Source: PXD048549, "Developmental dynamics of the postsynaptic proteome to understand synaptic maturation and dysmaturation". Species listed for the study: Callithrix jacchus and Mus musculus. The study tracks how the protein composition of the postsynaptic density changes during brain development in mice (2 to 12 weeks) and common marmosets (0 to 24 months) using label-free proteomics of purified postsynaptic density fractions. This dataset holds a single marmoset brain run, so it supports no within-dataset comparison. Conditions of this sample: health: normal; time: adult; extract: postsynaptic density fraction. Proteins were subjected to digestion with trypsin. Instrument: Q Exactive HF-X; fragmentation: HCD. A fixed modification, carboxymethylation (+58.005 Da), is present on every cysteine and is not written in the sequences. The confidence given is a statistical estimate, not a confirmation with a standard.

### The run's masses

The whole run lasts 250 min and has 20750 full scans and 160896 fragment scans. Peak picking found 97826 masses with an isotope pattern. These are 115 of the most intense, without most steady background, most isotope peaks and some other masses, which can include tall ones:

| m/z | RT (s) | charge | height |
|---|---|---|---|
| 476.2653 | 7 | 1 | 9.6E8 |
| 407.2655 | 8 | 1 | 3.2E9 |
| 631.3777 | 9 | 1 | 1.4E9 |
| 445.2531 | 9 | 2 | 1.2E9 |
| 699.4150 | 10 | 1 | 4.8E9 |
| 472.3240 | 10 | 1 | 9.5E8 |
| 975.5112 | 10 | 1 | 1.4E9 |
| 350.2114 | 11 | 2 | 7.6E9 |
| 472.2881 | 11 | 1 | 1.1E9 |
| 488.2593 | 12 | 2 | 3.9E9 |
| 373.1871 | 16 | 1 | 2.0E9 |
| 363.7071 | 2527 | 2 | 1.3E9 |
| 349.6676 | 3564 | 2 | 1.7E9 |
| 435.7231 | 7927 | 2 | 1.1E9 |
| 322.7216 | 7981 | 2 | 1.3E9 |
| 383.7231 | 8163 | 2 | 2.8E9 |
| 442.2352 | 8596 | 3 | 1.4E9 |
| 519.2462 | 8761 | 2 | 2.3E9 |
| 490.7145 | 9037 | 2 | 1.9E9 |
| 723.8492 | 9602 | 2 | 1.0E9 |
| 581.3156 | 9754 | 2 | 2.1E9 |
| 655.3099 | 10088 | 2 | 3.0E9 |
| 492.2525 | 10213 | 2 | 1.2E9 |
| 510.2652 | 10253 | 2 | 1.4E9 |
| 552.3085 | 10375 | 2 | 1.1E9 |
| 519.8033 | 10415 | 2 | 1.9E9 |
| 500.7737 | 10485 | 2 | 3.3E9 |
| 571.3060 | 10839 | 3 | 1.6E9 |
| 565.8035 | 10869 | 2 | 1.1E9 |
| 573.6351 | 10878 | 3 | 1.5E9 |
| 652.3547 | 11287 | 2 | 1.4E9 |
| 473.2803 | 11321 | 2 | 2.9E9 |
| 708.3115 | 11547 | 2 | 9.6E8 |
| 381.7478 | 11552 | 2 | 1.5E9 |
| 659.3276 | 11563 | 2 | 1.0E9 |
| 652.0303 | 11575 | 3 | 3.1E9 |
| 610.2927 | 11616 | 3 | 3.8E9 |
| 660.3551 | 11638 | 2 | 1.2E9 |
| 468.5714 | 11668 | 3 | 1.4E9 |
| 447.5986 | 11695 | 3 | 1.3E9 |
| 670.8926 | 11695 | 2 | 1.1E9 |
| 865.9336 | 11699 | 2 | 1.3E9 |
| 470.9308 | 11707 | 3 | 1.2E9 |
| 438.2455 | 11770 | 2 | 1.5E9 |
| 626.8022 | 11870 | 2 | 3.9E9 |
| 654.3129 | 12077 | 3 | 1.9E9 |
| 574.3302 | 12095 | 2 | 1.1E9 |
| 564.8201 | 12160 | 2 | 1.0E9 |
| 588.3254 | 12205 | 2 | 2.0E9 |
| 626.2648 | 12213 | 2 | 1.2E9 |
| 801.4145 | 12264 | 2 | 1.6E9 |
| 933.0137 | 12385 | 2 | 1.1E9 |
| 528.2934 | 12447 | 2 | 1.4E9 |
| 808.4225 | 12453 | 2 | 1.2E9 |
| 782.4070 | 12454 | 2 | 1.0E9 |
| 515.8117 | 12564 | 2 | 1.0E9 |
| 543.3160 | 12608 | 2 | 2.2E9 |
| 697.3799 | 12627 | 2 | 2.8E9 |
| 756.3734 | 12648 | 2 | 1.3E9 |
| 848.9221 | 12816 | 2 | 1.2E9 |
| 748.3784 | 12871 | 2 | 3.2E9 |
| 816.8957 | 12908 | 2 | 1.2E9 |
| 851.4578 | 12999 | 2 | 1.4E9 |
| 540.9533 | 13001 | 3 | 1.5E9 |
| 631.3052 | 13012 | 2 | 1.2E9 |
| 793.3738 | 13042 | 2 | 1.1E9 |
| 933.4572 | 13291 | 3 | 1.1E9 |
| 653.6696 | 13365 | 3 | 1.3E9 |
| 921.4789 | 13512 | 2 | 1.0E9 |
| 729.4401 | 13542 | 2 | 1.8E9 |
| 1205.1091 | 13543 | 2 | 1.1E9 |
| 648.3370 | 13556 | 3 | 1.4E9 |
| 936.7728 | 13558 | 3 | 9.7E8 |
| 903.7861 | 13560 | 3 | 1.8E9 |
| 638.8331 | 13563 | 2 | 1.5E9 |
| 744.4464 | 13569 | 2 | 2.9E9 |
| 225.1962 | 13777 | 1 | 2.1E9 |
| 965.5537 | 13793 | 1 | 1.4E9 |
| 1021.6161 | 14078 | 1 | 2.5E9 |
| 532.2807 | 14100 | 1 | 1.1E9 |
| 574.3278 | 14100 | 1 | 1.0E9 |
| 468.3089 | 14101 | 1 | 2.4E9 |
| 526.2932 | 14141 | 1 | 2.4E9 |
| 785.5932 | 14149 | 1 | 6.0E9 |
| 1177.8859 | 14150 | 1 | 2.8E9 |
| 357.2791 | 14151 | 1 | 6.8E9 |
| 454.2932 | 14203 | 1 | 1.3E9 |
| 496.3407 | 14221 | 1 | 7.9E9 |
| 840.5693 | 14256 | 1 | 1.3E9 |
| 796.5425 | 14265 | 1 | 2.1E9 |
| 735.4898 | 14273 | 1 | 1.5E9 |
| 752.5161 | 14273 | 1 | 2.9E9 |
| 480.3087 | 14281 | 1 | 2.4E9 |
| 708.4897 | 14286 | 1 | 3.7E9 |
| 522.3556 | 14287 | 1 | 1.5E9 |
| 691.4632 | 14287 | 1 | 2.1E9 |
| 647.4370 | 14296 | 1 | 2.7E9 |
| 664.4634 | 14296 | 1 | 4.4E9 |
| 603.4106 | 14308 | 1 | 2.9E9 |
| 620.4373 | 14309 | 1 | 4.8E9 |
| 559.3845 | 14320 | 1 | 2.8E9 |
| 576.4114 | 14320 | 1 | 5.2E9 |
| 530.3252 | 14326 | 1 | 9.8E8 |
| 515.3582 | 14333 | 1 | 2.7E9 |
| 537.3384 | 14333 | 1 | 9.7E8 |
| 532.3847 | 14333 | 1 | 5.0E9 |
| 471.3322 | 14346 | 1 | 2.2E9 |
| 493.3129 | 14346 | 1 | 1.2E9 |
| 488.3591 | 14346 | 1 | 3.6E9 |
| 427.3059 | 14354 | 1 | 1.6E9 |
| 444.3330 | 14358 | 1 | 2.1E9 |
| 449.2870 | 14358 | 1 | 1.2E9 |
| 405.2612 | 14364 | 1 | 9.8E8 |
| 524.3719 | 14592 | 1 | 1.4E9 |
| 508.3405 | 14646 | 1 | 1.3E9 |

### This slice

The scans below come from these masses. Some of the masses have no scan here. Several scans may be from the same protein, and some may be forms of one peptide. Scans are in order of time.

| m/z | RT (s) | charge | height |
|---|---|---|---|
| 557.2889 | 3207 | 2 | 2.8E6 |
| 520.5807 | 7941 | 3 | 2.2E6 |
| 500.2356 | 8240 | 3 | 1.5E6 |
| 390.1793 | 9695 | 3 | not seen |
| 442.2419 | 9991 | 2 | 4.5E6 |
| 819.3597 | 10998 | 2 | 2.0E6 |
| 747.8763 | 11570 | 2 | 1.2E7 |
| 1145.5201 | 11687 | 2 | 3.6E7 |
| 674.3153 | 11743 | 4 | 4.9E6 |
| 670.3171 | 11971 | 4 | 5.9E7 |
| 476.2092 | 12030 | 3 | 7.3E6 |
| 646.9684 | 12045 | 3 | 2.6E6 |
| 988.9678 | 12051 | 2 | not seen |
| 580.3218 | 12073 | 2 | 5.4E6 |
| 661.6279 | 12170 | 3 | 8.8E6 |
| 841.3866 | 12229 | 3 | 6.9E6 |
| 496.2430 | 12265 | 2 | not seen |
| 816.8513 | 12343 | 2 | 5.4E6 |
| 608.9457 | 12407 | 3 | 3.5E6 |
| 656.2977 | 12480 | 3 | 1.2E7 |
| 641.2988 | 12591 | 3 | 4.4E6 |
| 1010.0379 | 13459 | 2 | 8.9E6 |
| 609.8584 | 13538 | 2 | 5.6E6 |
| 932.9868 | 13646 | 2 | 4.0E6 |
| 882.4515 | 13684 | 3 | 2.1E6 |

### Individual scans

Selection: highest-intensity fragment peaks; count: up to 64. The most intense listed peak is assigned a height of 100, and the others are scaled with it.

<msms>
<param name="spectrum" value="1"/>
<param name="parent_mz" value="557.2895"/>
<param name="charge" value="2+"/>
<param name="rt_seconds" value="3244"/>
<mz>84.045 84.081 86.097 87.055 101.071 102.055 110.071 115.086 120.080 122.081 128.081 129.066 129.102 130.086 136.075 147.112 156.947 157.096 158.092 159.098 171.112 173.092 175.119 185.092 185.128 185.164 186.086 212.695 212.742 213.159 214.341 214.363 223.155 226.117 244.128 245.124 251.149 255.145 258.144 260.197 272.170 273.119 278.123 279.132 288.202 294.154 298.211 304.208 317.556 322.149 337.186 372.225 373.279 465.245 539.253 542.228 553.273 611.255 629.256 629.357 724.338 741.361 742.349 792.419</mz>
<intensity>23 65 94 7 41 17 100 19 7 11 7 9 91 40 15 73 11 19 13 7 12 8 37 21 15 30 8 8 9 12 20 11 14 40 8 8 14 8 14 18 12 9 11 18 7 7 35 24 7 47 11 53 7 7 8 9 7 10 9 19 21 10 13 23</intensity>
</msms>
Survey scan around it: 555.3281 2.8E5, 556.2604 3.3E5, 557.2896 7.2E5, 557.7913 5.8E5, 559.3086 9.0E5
Marked peaks: none
Top hit: no reliable match

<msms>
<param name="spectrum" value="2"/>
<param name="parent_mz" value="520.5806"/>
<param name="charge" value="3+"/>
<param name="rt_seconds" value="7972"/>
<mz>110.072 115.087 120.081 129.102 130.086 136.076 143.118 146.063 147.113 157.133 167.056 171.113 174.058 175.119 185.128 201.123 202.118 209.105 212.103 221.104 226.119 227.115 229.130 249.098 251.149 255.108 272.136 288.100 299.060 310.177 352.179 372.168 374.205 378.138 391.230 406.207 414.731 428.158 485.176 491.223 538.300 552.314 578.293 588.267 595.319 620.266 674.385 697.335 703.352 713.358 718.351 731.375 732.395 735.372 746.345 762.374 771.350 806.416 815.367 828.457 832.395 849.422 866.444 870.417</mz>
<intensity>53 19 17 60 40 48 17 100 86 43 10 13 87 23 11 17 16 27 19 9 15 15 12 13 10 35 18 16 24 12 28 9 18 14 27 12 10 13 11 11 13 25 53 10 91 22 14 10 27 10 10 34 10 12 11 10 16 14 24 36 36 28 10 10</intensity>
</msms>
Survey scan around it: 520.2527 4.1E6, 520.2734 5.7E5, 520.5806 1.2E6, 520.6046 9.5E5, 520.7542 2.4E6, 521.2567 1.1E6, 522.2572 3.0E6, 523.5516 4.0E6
Marked peaks:
- 147.113: y1 +K
- 310.177: y2 +Y
- 588.267: y4 +DY
- 746.345: y6 +SA
- 185.128: b2 +AI
- 129.102: y1-H2O
- 130.086: y1-NH3
- 157.133: a2
- 110.072: imm. H
- 136.076: imm. Y
Top hit: AIAHYEQSADYYK at M+1 (very low); else KTGQAAGFSYTDAN(deam)K (very low); else KTGQ(deam)AAGFSYTDANK (very low)

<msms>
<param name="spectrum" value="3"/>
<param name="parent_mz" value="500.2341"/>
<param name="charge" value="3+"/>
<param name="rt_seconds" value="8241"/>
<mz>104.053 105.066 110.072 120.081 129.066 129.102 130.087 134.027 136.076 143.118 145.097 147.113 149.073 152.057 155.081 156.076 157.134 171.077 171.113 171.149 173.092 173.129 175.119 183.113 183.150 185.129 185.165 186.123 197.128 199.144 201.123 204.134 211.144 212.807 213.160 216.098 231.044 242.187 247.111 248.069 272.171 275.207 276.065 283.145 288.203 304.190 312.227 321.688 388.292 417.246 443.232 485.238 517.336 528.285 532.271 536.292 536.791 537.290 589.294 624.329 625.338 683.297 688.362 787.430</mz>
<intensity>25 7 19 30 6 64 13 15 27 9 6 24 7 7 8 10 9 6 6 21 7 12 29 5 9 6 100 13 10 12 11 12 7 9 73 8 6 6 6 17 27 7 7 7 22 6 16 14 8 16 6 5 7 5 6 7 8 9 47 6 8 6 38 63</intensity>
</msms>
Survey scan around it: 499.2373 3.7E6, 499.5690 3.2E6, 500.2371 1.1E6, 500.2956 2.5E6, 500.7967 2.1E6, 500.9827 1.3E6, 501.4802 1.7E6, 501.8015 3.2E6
Marked peaks: none
Top hit: not identified
Several fragments fit a peptide of similar m/z: LVVVGDGGVGK (2+), giving y1 147.113, y2 204.134, b2 213.160, b3 312.227, y5 417.246, y6 532.271, y7 589.294, y8 688.362, y9 787.430

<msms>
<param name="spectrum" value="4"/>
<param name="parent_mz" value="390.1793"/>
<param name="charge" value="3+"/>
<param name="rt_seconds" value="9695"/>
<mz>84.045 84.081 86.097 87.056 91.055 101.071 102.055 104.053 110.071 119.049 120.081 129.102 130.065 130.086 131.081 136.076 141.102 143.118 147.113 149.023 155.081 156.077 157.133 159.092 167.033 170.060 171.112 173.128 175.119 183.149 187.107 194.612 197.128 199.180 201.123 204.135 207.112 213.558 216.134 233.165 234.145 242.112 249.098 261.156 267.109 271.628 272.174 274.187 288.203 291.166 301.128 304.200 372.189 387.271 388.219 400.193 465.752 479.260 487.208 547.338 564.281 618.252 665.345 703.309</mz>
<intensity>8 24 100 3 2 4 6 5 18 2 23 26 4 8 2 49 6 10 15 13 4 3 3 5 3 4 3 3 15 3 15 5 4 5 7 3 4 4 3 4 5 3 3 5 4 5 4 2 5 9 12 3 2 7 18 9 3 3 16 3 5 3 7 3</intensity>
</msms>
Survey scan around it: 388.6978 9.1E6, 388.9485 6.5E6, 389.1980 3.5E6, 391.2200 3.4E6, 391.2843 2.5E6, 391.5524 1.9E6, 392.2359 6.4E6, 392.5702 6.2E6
Marked peaks:
- 147.113: y1 +K
- 234.145: y2 +S
- 291.166: y3 +G
- 388.219: y4 +P
- 194.612: y4++
- 301.128: b2 +YH
- 487.208: b3 +W
- 618.252: b4 +M
- 129.102: y1-H2O
- 130.086: y1-NH3
- 216.134: y2-H2O
- 242.112: internal PGS
- 84.081: imm. K-NH3
- 104.053: imm. M
- 110.071: imm. H
- 136.076: imm. Y
- 159.092: imm. W
Top hit: YHWMYPGSK (very high)

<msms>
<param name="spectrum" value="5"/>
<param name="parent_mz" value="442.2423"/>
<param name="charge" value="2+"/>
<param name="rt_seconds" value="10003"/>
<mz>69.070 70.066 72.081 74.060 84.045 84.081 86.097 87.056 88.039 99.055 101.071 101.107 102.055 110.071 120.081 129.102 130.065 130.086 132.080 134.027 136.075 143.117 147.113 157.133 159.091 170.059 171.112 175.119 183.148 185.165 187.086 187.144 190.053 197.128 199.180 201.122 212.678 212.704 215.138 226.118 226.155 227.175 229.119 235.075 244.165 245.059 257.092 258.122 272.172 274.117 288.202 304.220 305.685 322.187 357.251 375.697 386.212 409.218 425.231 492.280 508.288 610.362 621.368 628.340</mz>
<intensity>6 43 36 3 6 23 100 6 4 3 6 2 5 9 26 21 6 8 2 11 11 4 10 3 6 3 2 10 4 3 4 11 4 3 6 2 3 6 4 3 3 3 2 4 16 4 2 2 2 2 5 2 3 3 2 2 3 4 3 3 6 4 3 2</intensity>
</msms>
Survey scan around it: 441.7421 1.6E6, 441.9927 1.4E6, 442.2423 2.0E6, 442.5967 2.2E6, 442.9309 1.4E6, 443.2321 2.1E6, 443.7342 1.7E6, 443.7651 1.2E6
Marked peaks:
- 175.119: y1 +R
- 272.172: y2 +P
- 610.362: y5 +PQI
- 305.685: y5++
- 274.117: b2 +WS
- 70.066: imm. P
- 84.045: imm. Q-NH3
- 86.097: imm. L/I
- 101.071: imm. Q
- 159.091: imm. W
Top hit: WSPQIPR (moderate)

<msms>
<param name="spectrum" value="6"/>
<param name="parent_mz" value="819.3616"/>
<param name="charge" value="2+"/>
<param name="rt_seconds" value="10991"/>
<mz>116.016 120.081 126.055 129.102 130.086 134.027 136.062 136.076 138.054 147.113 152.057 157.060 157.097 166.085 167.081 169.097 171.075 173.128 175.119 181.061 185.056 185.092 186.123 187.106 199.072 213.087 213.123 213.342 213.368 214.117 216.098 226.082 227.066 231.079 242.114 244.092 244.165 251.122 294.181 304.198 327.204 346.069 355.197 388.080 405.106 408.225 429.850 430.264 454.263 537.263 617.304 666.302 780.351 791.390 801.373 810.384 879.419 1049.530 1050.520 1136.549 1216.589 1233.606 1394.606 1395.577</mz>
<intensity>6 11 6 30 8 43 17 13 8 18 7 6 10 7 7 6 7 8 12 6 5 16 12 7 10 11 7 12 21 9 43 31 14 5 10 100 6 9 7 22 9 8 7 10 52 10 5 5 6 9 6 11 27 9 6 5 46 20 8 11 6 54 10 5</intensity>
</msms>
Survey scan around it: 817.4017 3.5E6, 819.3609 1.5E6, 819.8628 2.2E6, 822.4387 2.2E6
Marked peaks:
- 147.113: y1 +K
- 294.181: y2 +F
- 408.225: y3 +N
- 537.263: y4 +E
- 666.302: y5 +E
- 780.351: y6 +N
- 879.419: y7 +V
- 1049.530: y9 +GI
- 1136.549: y10 +S
- 1233.606: y11 +P
- 617.304: y11++
- 1394.606: y12 +C
- 244.092: b2 +NE
- 405.106: b3 +C
- 129.102: y1-H2O
- 130.086: y1-NH3
- 1216.589: y11-NH3
- 226.082: b2-H2O
- 227.066: b2-NH3
- 388.080: b3-NH3
- 216.098: a2
- 157.097: internal PS-CO
- 167.081: internal PS-H2O
- 185.092: internal PS
- 186.123: internal VN-CO
- 214.117: internal VN
- 242.114: internal PSG
- 327.204: internal IVN
- 355.197: internal PSGI
- 454.263: internal PSGIV
- 120.081: imm. F
Top hit: NECPSGIVNEENFK (very high)

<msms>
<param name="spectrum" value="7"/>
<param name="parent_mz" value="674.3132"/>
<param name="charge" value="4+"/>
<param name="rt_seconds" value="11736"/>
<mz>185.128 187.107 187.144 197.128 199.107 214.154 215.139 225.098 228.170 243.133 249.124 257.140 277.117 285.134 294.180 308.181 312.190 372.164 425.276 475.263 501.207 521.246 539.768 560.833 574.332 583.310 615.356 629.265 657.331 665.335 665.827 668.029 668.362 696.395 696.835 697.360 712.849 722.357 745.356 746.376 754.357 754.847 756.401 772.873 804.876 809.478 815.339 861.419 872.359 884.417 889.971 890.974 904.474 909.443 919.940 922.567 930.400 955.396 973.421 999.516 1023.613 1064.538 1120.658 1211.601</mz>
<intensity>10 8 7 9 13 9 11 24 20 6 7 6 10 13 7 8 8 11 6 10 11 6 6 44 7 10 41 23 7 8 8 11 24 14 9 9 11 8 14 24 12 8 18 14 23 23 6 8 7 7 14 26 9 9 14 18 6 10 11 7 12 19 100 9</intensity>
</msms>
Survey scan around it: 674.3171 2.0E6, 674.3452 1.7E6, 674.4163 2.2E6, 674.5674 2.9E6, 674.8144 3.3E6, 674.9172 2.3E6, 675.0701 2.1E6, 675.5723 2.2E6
Marked peaks:
- 615.356: y5
- 308.181: y5++
- 696.835: y11++
- 754.357: y12++ +D
- 804.876: y13++ +T
- 861.419: y14++ +L
- 225.098: b2 +SH
- 372.164: b3 +F
- 501.207: b4 +E
- 629.265: b5 +Q
- 815.339: b6 +W
- 872.359: b7 +G
- 973.421: b8 +T
- 722.357: y12-CH4SO++
- 745.356: y12-H2O++
- 772.873: y13-CH4SO++
- 955.396: b8-H2O
Top hit: SHFEQWGTLTDCVVM(ox)RDPNTKR (very high)

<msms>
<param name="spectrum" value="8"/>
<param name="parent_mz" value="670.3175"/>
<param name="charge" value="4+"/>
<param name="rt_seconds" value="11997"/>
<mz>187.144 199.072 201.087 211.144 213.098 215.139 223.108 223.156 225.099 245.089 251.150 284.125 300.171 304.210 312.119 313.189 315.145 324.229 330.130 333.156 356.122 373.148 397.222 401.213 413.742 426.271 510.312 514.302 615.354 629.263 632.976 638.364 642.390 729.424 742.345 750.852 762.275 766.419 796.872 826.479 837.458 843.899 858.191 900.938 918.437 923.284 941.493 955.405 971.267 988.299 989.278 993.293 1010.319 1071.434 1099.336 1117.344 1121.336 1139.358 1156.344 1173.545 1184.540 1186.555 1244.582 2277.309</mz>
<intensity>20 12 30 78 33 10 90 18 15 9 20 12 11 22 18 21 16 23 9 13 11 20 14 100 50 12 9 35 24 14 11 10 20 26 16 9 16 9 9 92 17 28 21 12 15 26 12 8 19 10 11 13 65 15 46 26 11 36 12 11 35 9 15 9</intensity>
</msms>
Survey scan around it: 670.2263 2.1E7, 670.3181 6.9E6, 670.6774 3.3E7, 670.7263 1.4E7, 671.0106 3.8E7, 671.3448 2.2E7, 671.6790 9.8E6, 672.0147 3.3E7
Relative to scan 7, the neutral mass is about 15.98 Da lighter. The peaks in common include scan 7's b2, b5 and y5. Moved by the same mass, divided by the ion's charge: scan 7's y13++ to 796.872.
Marked peaks:
- 615.354: y5
- 796.872: y13++
- 225.099: b2 +SH
- 629.263: b5 +FEQ
- 955.405: b8-H2O
Top hit: SHFEQWGTLTDCVVMRDPNTKR (low)

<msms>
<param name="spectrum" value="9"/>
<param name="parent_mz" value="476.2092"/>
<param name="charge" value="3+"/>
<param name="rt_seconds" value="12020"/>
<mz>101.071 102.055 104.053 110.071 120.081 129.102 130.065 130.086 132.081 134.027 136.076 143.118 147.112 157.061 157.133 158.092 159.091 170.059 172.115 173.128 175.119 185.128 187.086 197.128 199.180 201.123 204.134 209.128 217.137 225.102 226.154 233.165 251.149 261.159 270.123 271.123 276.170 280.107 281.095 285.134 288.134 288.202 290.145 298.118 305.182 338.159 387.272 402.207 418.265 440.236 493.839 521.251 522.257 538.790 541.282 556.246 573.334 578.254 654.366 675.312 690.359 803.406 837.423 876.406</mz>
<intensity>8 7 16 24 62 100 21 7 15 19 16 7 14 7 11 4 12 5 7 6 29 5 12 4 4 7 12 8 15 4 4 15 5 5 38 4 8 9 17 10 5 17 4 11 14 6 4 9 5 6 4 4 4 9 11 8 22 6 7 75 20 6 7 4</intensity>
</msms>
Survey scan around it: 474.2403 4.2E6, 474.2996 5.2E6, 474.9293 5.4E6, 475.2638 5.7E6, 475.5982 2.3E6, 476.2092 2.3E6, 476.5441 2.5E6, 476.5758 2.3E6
Marked peaks:
- 175.119: y1 +R
- 288.202: y2 +I
- 209.128: y3++ +E
- 578.254: y4 +C
- 675.312: y5 +P
- 338.159: y5++
- 803.406: y6 +K
- 402.207: y6++
- 556.246: y8++ +CF
- 158.092: y1-NH3
- 298.118: b2-H2O
- 102.055: a1
- 288.134: a2
- 120.081: imm. F
- 159.091: imm. W
Top hit: EWCFKPCEIR (very high)

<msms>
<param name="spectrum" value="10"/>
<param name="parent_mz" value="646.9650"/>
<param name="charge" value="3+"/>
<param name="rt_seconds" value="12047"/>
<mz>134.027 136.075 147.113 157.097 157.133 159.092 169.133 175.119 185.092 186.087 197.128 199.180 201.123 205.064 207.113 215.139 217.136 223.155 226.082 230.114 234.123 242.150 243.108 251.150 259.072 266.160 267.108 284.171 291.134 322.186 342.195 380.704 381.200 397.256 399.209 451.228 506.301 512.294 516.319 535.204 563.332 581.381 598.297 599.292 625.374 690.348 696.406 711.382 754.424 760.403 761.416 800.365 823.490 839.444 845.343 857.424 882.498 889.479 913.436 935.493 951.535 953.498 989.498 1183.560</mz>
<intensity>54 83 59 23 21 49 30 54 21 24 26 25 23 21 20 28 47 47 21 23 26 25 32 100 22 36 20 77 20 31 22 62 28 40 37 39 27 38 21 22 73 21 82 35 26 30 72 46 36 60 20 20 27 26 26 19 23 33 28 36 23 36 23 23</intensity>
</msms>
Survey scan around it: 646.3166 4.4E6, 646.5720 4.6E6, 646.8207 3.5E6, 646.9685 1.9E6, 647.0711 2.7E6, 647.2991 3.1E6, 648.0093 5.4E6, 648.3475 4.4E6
Marked peaks:
- 175.119: y1 +R
- 516.319: y4 +EVL
- 760.403: y6 +PM(ox)
- 380.704: y6++
- 696.406: y6-CH4SO
- 857.424: y7-CH4SO
- 159.092: imm. W
Top hit: GTFVHSTWTCPM(ox)EVLR at M+1 (low)

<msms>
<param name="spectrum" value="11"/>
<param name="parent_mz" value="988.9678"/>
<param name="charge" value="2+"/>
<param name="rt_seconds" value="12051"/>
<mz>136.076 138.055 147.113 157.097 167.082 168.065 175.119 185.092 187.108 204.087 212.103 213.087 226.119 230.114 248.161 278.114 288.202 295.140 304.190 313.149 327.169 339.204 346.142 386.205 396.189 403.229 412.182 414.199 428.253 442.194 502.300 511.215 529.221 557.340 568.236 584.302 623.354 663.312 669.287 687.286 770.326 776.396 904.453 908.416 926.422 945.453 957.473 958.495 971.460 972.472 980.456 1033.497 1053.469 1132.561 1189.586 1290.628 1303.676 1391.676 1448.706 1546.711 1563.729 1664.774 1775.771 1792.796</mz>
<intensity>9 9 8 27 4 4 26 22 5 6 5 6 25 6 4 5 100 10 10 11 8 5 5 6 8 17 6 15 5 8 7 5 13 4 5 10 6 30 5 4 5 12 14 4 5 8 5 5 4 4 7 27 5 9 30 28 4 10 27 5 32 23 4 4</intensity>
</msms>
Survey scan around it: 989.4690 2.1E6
Marked peaks:
- 175.119: y1 +R
- 288.202: y2 +I
- 403.229: y3 +D
- 502.300: y4 +V
- 663.312: y5 +C
- 776.396: y6 +I
- 904.453: y7 +Q
- 1033.497: y8 +E
- 1132.561: y9 +V
- 1189.586: y10 +G
- 1290.628: y11 +T
- 1391.676: y12 +T
- 1448.706: y13 +G
- 1563.729: y14 +N(deam)
- 1664.774: y15 +T
- 945.453: y17++ +PQ
- 185.092: b2 +SP
- 313.149: b3 +Q
- 414.199: b4 +T
- 529.221: b5 +N(deam)
- 687.286: b7 +GT
- 386.205: y3-NH3
- 1546.711: y14-NH3
- 167.082: b2-H2O
- 295.140: b3-H2O
- 396.189: b4-H2O
- 511.215: b5-H2O
- 568.236: b6-H2O
- 669.287: b7-H2O
- 770.326: b8-H2O
- 926.422: b10-H2O
- 157.097: a2
- 980.456: prec-NH3++
- 212.103: internal QT-H2O
- 226.119: internal PQ
- 230.114: internal QT
- 327.169: internal PQT
- 442.194: internal PQTN(deam)
Top hit: SPQTN(deam)GTTGVEQICVDIR (very high)

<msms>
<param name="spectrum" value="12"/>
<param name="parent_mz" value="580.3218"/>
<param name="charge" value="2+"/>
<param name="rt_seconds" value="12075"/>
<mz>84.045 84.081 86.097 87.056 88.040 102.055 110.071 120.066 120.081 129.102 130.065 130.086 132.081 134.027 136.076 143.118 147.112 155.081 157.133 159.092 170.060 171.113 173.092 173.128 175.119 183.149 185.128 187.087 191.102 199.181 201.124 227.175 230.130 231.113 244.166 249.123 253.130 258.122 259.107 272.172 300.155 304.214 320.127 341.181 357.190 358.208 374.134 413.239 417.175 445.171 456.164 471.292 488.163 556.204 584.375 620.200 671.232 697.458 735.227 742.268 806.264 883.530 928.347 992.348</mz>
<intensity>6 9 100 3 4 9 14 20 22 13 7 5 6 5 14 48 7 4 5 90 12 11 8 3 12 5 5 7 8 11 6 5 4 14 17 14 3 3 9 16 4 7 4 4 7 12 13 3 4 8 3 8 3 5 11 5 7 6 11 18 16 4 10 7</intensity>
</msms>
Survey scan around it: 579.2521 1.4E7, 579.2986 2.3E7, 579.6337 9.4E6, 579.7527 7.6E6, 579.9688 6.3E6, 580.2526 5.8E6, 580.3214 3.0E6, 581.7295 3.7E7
Marked peaks:
- 147.112: y1 +K
- 244.166: y2 +P
- 358.208: y3 +N
- 471.292: y4 +I
- 584.375: y5 +L
- 697.458: y6 +L
- 883.530: y8 +DA
- 129.102: y1-H2O
- 130.086: y1-NH3
- 341.181: y3-NH3
- 259.107: b2-H2O
- 374.134: b3-H2O
- 445.171: b4-H2O
- 102.055: a1
- 249.123: a2
- 300.155: internal DAL
- 413.239: internal DALL
- 84.045: imm. E-H2O
- 84.081: imm. K-NH3
- 86.097: imm. L/I
- 87.056: imm. N
- 88.040: imm. D
- 120.081: imm. F
Top hit: EFDALLINPK (very high)

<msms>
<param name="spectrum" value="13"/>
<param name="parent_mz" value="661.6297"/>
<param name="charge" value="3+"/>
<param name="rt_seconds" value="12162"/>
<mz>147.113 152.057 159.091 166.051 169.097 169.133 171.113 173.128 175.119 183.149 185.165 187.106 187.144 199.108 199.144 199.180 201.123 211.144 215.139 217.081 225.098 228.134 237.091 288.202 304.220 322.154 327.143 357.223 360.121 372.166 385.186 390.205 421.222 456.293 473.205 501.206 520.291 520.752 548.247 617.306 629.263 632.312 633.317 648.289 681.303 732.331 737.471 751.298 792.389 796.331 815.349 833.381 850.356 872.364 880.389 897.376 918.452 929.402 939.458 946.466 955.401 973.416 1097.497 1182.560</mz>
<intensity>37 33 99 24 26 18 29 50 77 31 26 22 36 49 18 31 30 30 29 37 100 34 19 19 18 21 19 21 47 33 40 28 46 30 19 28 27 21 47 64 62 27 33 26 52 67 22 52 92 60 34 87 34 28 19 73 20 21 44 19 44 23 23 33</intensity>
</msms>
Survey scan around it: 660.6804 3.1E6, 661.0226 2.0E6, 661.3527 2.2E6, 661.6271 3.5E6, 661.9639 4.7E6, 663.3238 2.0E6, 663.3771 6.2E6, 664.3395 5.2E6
Against scan 7, this peptide measures about 711.36 Da lighter. Recurring here: that scan's b2, b3, b4, b5, b6, b7 and b8.
Marked peaks:
- 175.119: y1 +R
- 322.154: y2 +M(ox)
- 421.222: y3 +V
- 520.291: y4 +V
- 681.303: y5 +C
- 796.331: y6 +D
- 897.376: y7 +T
- 225.098: b2 +SH
- 372.166: b3 +F
- 501.206: b4 +E
- 629.263: b5 +Q
- 815.349: b6 +W
- 872.364: b7 +G
- 973.416: b8 +T
- 357.223: y3-CH4SO
- 456.293: y4-CH4SO
- 617.306: y5-CH4SO
- 732.331: y6-CH4SO
- 833.381: y7-CH4SO
- 946.466: y8-CH4SO
- 955.401: b8-H2O
- 159.091: imm. W
Top hit: SHFEQWGTLTDCVVM(ox)R (very high)

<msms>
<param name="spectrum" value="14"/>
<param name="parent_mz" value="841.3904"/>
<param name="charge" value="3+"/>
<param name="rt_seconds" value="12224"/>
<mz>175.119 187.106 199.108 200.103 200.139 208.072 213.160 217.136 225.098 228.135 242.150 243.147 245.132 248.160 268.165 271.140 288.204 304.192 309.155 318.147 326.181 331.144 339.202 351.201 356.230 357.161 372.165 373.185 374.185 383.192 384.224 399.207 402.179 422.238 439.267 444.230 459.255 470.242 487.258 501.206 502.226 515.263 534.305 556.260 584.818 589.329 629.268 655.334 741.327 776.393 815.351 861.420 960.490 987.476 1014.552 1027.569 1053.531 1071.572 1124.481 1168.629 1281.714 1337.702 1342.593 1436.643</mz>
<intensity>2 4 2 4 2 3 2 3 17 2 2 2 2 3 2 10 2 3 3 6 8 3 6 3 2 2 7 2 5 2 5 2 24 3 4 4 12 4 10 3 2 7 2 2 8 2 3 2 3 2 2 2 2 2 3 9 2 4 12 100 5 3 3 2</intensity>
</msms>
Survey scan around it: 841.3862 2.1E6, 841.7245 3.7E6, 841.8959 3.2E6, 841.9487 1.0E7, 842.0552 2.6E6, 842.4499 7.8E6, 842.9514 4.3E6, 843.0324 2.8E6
Compared with scan 7, the neutral mass is about 172.07 Da lighter. The peaks in common include that scan's b2, b3, b4, b5 and b6.
Marked peaks:
- 248.160: y2 +TK
- 459.255: y4 +PN
- 861.420: y7 +MRD
- 960.490: y8 +V
- 1436.643: y12
- 225.098: b2 +SH
- 372.165: b3 +F
- 501.206: b4 +E
- 629.268: b5 +Q
- 815.351: b6 +W
Top hit: SHFEQWGTLTDCVVMRDPNTK (high)
Likely co-fragmented peptide: GAAAMIPGPQTVATEIR (2+), giving y1 175.119, b3 200.103, b4 271.140, y2 288.204, b5 402.179, b6 515.263, y5 589.329, y9 1014.552, y10 1071.572, y11 1168.629, y12 1281.714

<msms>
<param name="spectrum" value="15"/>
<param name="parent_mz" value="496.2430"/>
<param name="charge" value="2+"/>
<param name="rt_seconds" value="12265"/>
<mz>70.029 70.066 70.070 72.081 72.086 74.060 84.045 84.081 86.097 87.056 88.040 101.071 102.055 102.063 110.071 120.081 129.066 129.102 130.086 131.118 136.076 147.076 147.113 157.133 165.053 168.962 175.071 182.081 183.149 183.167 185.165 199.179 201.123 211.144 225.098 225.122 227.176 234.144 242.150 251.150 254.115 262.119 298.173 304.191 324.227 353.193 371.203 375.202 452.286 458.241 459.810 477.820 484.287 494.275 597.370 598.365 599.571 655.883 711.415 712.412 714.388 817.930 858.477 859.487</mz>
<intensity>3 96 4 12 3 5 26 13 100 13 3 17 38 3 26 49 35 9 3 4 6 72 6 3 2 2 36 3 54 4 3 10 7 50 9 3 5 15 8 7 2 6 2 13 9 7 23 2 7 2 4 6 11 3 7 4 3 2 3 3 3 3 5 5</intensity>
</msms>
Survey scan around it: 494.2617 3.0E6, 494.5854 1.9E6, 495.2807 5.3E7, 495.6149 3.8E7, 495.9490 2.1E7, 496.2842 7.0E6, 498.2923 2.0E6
Marked peaks: none
Top hit: unknown

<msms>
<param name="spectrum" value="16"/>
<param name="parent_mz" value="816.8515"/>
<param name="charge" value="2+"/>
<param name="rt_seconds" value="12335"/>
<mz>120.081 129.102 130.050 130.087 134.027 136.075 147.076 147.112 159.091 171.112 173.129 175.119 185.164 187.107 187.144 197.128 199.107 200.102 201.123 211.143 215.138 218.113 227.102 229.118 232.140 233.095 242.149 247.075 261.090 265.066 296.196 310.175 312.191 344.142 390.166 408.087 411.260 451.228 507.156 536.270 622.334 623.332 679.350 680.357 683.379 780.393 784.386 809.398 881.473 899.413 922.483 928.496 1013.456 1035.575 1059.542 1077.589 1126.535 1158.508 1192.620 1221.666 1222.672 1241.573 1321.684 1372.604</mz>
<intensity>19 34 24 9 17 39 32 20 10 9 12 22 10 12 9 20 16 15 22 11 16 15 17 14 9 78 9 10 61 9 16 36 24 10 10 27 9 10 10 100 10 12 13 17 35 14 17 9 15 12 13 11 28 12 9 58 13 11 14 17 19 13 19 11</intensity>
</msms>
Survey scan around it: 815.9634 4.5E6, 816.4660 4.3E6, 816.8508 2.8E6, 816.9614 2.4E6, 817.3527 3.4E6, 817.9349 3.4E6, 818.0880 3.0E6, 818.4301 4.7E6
Marked peaks:
- 147.112: y1 +K
- 310.175: y2 +Y
- 536.270: y4 +PE
- 784.386: y6 +TF
- 899.413: y7 +D
- 1013.456: y8 +N
- 1126.535: y9 +L
- 1241.573: y10 +D
- 1372.604: y11 +M
- 261.090: b2 +VC
- 507.156: b4 +MD
- 129.102: y1-H2O
- 130.087: y1-NH3
- 233.095: a2
- 390.166: internal PEY
- 408.087: internal CMD
- 120.081: imm. F
- 136.075: imm. Y
Top hit: VCMDLNDTFPEYK (very high)

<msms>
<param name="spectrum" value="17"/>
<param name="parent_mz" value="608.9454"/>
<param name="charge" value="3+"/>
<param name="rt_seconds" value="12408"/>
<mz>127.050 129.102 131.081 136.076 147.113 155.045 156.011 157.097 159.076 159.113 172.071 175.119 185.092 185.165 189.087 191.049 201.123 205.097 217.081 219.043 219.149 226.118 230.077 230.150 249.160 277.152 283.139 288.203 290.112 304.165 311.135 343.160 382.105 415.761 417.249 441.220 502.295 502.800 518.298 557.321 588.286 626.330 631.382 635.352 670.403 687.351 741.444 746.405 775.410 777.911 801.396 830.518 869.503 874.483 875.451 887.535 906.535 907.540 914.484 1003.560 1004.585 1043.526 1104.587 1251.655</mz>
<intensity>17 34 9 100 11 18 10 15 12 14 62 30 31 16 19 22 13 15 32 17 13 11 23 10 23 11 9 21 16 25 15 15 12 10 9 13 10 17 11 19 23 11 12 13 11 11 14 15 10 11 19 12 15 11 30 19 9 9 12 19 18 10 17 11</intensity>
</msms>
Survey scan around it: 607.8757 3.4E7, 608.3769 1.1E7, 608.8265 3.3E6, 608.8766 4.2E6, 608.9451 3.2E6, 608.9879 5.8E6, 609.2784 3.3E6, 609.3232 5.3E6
Marked peaks:
- 175.119: y1 +R
- 304.165: y2 +E
- 441.220: y3 +H
- 588.286: y4 +F
- 687.351: y5 +V
- 801.396: y6 +N
- 914.484: y7 +L
- 1043.526: y8 +E
- 219.043: b2 +GC
- 382.105: b3 +Y
- 191.049: a2
- 136.076: imm. Y
Top hit: GCYLSAEELNVFHER (very high)

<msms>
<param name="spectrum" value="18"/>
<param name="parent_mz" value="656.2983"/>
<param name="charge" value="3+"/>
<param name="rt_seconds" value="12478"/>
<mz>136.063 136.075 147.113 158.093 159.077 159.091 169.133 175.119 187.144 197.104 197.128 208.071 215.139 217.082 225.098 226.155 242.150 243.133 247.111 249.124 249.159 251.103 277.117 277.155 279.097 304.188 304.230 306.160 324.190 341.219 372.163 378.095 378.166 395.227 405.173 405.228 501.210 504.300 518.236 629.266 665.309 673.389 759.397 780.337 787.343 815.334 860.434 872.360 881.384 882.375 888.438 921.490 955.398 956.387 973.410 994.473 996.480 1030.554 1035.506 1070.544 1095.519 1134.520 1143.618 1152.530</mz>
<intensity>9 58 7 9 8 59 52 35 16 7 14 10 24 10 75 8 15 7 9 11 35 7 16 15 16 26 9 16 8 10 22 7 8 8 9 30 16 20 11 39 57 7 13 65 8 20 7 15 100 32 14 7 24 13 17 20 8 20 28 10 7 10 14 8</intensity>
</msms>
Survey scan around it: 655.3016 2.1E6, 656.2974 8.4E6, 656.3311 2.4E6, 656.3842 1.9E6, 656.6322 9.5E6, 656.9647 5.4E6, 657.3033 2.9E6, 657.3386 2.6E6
Compared with scan 13, this peptide measures about 15.99 Da lighter. Shared peaks include that scan's b2, b3, b4, b5, b6, b7, b8 and y1. Shifted by that mass: scan 13's y2 to 306.160, y3 to 405.228, y4 to 504.300, y5 to 665.309, y6 to 780.337.
Marked peaks:
- 175.119: y1 +R
- 306.160: y2 +M
- 405.228: y3 +V
- 504.300: y4 +V
- 665.309: y5 +C
- 780.337: y6 +D
- 881.384: y7 +T
- 994.473: y8 +L
- 1095.519: y9 +T
- 1152.530: y10 +G
- 225.098: b2 +SH
- 372.163: b3 +F
- 501.210: b4 +E
- 629.266: b5 +Q
- 815.334: b6 +W
- 872.360: b7 +G
- 973.410: b8 +T
- 158.093: y1-NH3
- 1134.520: y10-H2O
- 955.398: b8-H2O
- 956.387: b8-NH3
- 197.104: a2
- 159.077: internal GT
- 187.144: internal TL-CO
- 197.128: internal TL-H2O
- 215.139: internal TL
- 217.082: internal TD
- 249.124: internal FE-CO
- 277.117: internal FE
- 378.095: internal TDC
- 405.173: internal FEQ
- 159.091: imm. W
Top hit: SHFEQWGTLTDCVVMR (very high)

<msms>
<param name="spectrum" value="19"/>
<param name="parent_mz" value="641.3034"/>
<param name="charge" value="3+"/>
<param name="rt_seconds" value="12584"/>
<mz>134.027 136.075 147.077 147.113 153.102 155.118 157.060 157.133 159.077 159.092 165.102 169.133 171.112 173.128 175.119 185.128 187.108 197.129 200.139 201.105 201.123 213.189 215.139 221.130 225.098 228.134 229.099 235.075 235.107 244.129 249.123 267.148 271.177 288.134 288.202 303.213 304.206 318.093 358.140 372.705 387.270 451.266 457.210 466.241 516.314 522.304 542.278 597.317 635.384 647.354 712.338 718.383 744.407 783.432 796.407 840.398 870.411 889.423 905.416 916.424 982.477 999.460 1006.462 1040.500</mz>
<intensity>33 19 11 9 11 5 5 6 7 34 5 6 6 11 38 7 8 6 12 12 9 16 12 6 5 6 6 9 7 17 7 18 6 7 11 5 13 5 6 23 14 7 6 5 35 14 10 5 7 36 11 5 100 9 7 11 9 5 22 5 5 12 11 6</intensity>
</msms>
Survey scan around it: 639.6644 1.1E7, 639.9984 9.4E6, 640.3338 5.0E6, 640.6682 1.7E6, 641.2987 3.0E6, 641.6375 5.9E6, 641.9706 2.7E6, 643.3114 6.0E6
Marked peaks:
- 175.119: y1 +R
- 288.202: y2 +L
- 387.270: y3 +V
- 516.314: y4 +E
- 647.354: y5 +M
- 744.407: y6 +P
- 372.705: y6++
- 905.416: y7 +C
- 1006.462: y8 +T
- 159.077: b2 +GT
- 542.278: b5 +FVH
- 916.424: b8 +STW
- 271.177: y2-NH3
- 288.134: b3-H2O
- 712.338: b7-H2O
- 999.460: b9-H2O
- 201.105: internal PM-CO
- 221.130: internal TF-CO
- 225.098: internal HS
- 229.099: internal PM
- 249.123: internal TF
- 358.140: internal PME
- 457.210: internal PMEV
- 159.092: imm. W
Top hit: GTFVHSTWTCPMEVLR (very high)

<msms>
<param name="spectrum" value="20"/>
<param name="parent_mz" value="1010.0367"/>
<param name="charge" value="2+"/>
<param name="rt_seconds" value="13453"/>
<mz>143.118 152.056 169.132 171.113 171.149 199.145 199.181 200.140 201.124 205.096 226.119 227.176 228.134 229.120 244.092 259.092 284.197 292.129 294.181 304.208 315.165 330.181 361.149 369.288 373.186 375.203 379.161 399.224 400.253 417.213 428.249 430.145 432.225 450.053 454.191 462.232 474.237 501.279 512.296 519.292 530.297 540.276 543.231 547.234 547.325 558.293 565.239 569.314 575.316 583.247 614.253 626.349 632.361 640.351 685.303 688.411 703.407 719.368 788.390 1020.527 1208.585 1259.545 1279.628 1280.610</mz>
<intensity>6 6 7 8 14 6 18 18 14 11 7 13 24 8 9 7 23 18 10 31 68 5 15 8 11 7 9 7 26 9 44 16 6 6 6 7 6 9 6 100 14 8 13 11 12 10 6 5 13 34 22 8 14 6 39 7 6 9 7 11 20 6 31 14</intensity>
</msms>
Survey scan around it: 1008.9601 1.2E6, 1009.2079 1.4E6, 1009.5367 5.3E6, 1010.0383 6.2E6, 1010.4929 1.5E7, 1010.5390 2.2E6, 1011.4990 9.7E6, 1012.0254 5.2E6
Marked peaks: none
Top hit: no peptide assigned

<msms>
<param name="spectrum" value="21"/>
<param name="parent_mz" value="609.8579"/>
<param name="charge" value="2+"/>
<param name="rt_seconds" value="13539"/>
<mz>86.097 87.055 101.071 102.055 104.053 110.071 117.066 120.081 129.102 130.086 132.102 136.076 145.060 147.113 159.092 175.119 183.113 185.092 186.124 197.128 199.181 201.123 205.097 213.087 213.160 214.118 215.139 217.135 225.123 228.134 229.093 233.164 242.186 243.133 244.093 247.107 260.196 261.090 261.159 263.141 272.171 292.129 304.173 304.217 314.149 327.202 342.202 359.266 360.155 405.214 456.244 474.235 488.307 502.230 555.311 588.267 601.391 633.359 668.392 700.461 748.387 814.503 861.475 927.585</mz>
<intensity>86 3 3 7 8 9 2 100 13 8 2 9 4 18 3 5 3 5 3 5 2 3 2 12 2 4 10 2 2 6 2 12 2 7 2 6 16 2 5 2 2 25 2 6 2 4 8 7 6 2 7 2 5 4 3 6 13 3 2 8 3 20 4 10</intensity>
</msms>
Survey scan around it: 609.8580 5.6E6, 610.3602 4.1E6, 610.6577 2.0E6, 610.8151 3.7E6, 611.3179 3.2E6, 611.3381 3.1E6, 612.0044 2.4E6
Marked peaks:
- 147.113: y1 +K
- 260.196: y2 +L
- 359.266: y3 +V
- 488.307: y4 +E
- 601.391: y5 +L
- 700.461: y6 +V
- 814.503: y7 +N
- 927.585: y8 +L
- 145.060: b2 +SG
- 292.129: b3 +F
- 405.214: b4 +L
- 129.102: y1-H2O
- 130.086: y1-NH3
- 242.186: y2-H2O
- 502.230: b5-NH3
- 117.066: a2
- 186.124: internal NV-CO
- 205.097: internal GF
- 213.160: internal VL
- 214.118: internal NV
- 215.139: internal LE-CO
- 225.123: internal LE-H2O
- 228.134: internal LN
- 233.164: internal FL-CO
- 243.133: internal LE
- 261.159: internal FL
- 327.202: internal LNV
- 342.202: internal VLE
- 456.244: internal NVLE
- 86.097: imm. L/I
- 87.055: imm. N
- 102.055: imm. E
- 120.081: imm. F
Top hit: SGFLNVLEVLK (very high)

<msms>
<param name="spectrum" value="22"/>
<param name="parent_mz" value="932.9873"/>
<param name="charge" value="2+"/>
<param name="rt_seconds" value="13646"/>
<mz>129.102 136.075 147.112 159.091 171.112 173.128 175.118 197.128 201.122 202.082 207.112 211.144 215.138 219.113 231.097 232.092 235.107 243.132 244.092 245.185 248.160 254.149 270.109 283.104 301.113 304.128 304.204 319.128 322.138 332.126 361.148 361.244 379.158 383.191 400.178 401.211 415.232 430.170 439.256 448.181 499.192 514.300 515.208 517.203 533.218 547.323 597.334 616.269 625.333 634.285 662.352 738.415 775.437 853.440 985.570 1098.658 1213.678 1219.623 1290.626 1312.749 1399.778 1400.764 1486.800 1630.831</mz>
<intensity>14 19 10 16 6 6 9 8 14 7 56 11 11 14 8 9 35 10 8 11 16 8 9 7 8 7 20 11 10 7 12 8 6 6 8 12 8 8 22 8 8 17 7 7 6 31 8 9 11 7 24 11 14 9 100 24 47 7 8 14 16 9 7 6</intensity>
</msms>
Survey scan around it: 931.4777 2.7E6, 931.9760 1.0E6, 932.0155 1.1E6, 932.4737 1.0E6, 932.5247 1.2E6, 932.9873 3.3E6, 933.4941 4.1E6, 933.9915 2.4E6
Marked peaks:
- 147.112: y1 +K
- 248.160: y2 +T
- 361.244: y3 +L
- 547.323: y4 +W
- 662.352: y5 +D
- 775.437: y6 +L
- 985.570: y8 +PL
- 1098.658: y9 +L
- 1213.678: y10 +D
- 1312.749: y11 +V
- 1399.778: y12 +S
- 1486.800: y13 +S
- 235.107: b2 +SF
- 322.138: b3 +S
- 379.158: b4 +G
- 129.102: y1-H2O
- 304.128: b3-H2O
- 361.148: b4-H2O
- 448.181: b5-H2O
- 634.285: b7-H2O
- 207.112: a2
- 197.128: internal LT-H2O
- 211.144: internal LP
- 215.138: internal LT
- 232.092: internal SGS
- 439.256: internal DLPL
- 625.333: internal PLLDW
- 738.415: internal PLLDWL
- 159.091: imm. W
Top hit: SFSGSSVDLPLLDWLTK (very high)

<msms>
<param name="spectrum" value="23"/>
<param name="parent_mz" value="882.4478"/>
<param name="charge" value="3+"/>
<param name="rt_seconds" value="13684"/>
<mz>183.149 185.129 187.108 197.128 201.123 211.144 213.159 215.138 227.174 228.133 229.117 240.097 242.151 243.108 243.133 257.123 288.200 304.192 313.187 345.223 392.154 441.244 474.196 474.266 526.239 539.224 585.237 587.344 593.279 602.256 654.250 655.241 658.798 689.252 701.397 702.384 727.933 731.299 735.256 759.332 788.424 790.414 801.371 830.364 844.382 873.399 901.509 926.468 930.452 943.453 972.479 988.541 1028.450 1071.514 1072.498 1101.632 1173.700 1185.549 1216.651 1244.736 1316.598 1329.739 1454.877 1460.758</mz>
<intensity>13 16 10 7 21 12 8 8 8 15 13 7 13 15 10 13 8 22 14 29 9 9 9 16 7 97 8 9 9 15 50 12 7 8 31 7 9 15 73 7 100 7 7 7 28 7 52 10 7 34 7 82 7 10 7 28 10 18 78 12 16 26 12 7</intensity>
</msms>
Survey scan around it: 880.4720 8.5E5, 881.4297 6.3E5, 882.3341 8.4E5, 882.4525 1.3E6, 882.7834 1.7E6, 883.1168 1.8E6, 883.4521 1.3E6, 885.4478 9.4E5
Marked peaks:
- 288.200: y2 +LR
- 345.223: y3 +G
- 474.266: y4 +E
- 587.344: y5 +L
- 701.397: y6 +N
- 788.424: y7 +S
- 901.509: y8 +I
- 988.541: y9 +S
- 1101.632: y10 +L
- 1216.651: y11 +D
- 1329.739: y12 +I
- 1460.758: y13 +M
- 185.129: b2 +AL
- 313.187: b3 +Q
- 441.244: b4 +Q
- 602.256: b5 +C
- 731.299: b6 +E
- 844.382: b7 +L
- 943.453: b8 +V
- 1071.514: b9 +Q
- 1185.549: b10 +N
- 1316.598: b11 +M
- 585.237: b5-NH3
- 201.123: internal LS
- 213.159: internal LV
- 215.138: internal EL-CO
- 228.133: internal VQ
- 229.117: internal ID
- 242.151: internal LQ
- 243.108: internal QN
- 243.133: internal EL
- 257.123: internal QQ
Top hit: ALQQCELVQNMIDLSISNLEGLR (very high)

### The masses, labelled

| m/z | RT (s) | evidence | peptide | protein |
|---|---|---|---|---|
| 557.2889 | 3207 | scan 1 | unlabelled | - |
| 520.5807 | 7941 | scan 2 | AIAHYEQSADYYK at M+1 (only a guess) | Napb (or a close relative), if the peptide is right |
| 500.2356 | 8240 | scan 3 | unlabelled | - |
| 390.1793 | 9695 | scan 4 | YHWMYPGSK | GPM6B |
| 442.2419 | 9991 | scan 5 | WSPQIPR (uncertain) | KSR2, if the peptide is right |
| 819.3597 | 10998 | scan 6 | NECPSGIVNEENFK | Kcnip2 |
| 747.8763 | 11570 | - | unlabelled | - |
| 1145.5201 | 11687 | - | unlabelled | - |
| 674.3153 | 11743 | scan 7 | SHFEQWGTLTDCVVM(ox)RDPNTKR | Hnrnpa1 |
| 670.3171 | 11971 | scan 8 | SHFEQWGTLTDCVVMRDPNTKR (uncertain) | Hnrnpa1, if the peptide is right |
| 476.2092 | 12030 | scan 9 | EWCFKPCEIR | GDA |
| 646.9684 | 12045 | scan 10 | GTFVHSTWTCPM(ox)EVLR at M+1 (only a guess) | GDA, if the peptide is right |
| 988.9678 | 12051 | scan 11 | SPQTN(deam)GTTGVEQICVDIR | GPM6B |
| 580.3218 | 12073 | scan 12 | EFDALLINPK | GDA |
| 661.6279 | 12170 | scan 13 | SHFEQWGTLTDCVVM(ox)R | Hnrnpa1 |
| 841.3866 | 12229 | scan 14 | SHFEQWGTLTDCVVMRDPNTK | Hnrnpa1 |
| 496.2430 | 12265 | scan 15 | unlabelled | - |
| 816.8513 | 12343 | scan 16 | VCMDLNDTFPEYK | GDA |
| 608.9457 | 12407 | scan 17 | GCYLSAEELNVFHER | GDA |
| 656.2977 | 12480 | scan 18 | SHFEQWGTLTDCVVMR | Hnrnpa1 |
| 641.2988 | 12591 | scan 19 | GTFVHSTWTCPMEVLR | GDA |
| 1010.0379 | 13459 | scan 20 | unlabelled | - |
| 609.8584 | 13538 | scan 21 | SGFLNVLEVLK | GDA |
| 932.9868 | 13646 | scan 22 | SFSGSSVDLPLLDWLTK | GDA |
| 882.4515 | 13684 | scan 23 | ALQQCELVQNMIDLSISNLEGLR | KSR2 |

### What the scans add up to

- Scans 4 and 11: 2 peptides of Glycoprotein M6B (GPM6B, A0A5F4WK22). These scans cover residues 32-40 and 213-230 of its 328 residues.
- Scans 7, 13, 14 and 18: 3 peptides of Heterogeneous nuclear ribonucleoprotein A1 (Hnrnpa1, P49312, Mus musculus). These scans cover residues 32-53 of its 320 residues. Scan 8 may belong here too.
- Scans 9, 12, 16, 17, 19, 21 and 22: 7 peptides of Guanine deaminase (GDA, A0A8I3W5S5). These scans cover residues 15-30, 57-66, 89-105, 169-181, 280-294, 310-320 and 394-403 of its 472 residues. Scan 10 may belong here too.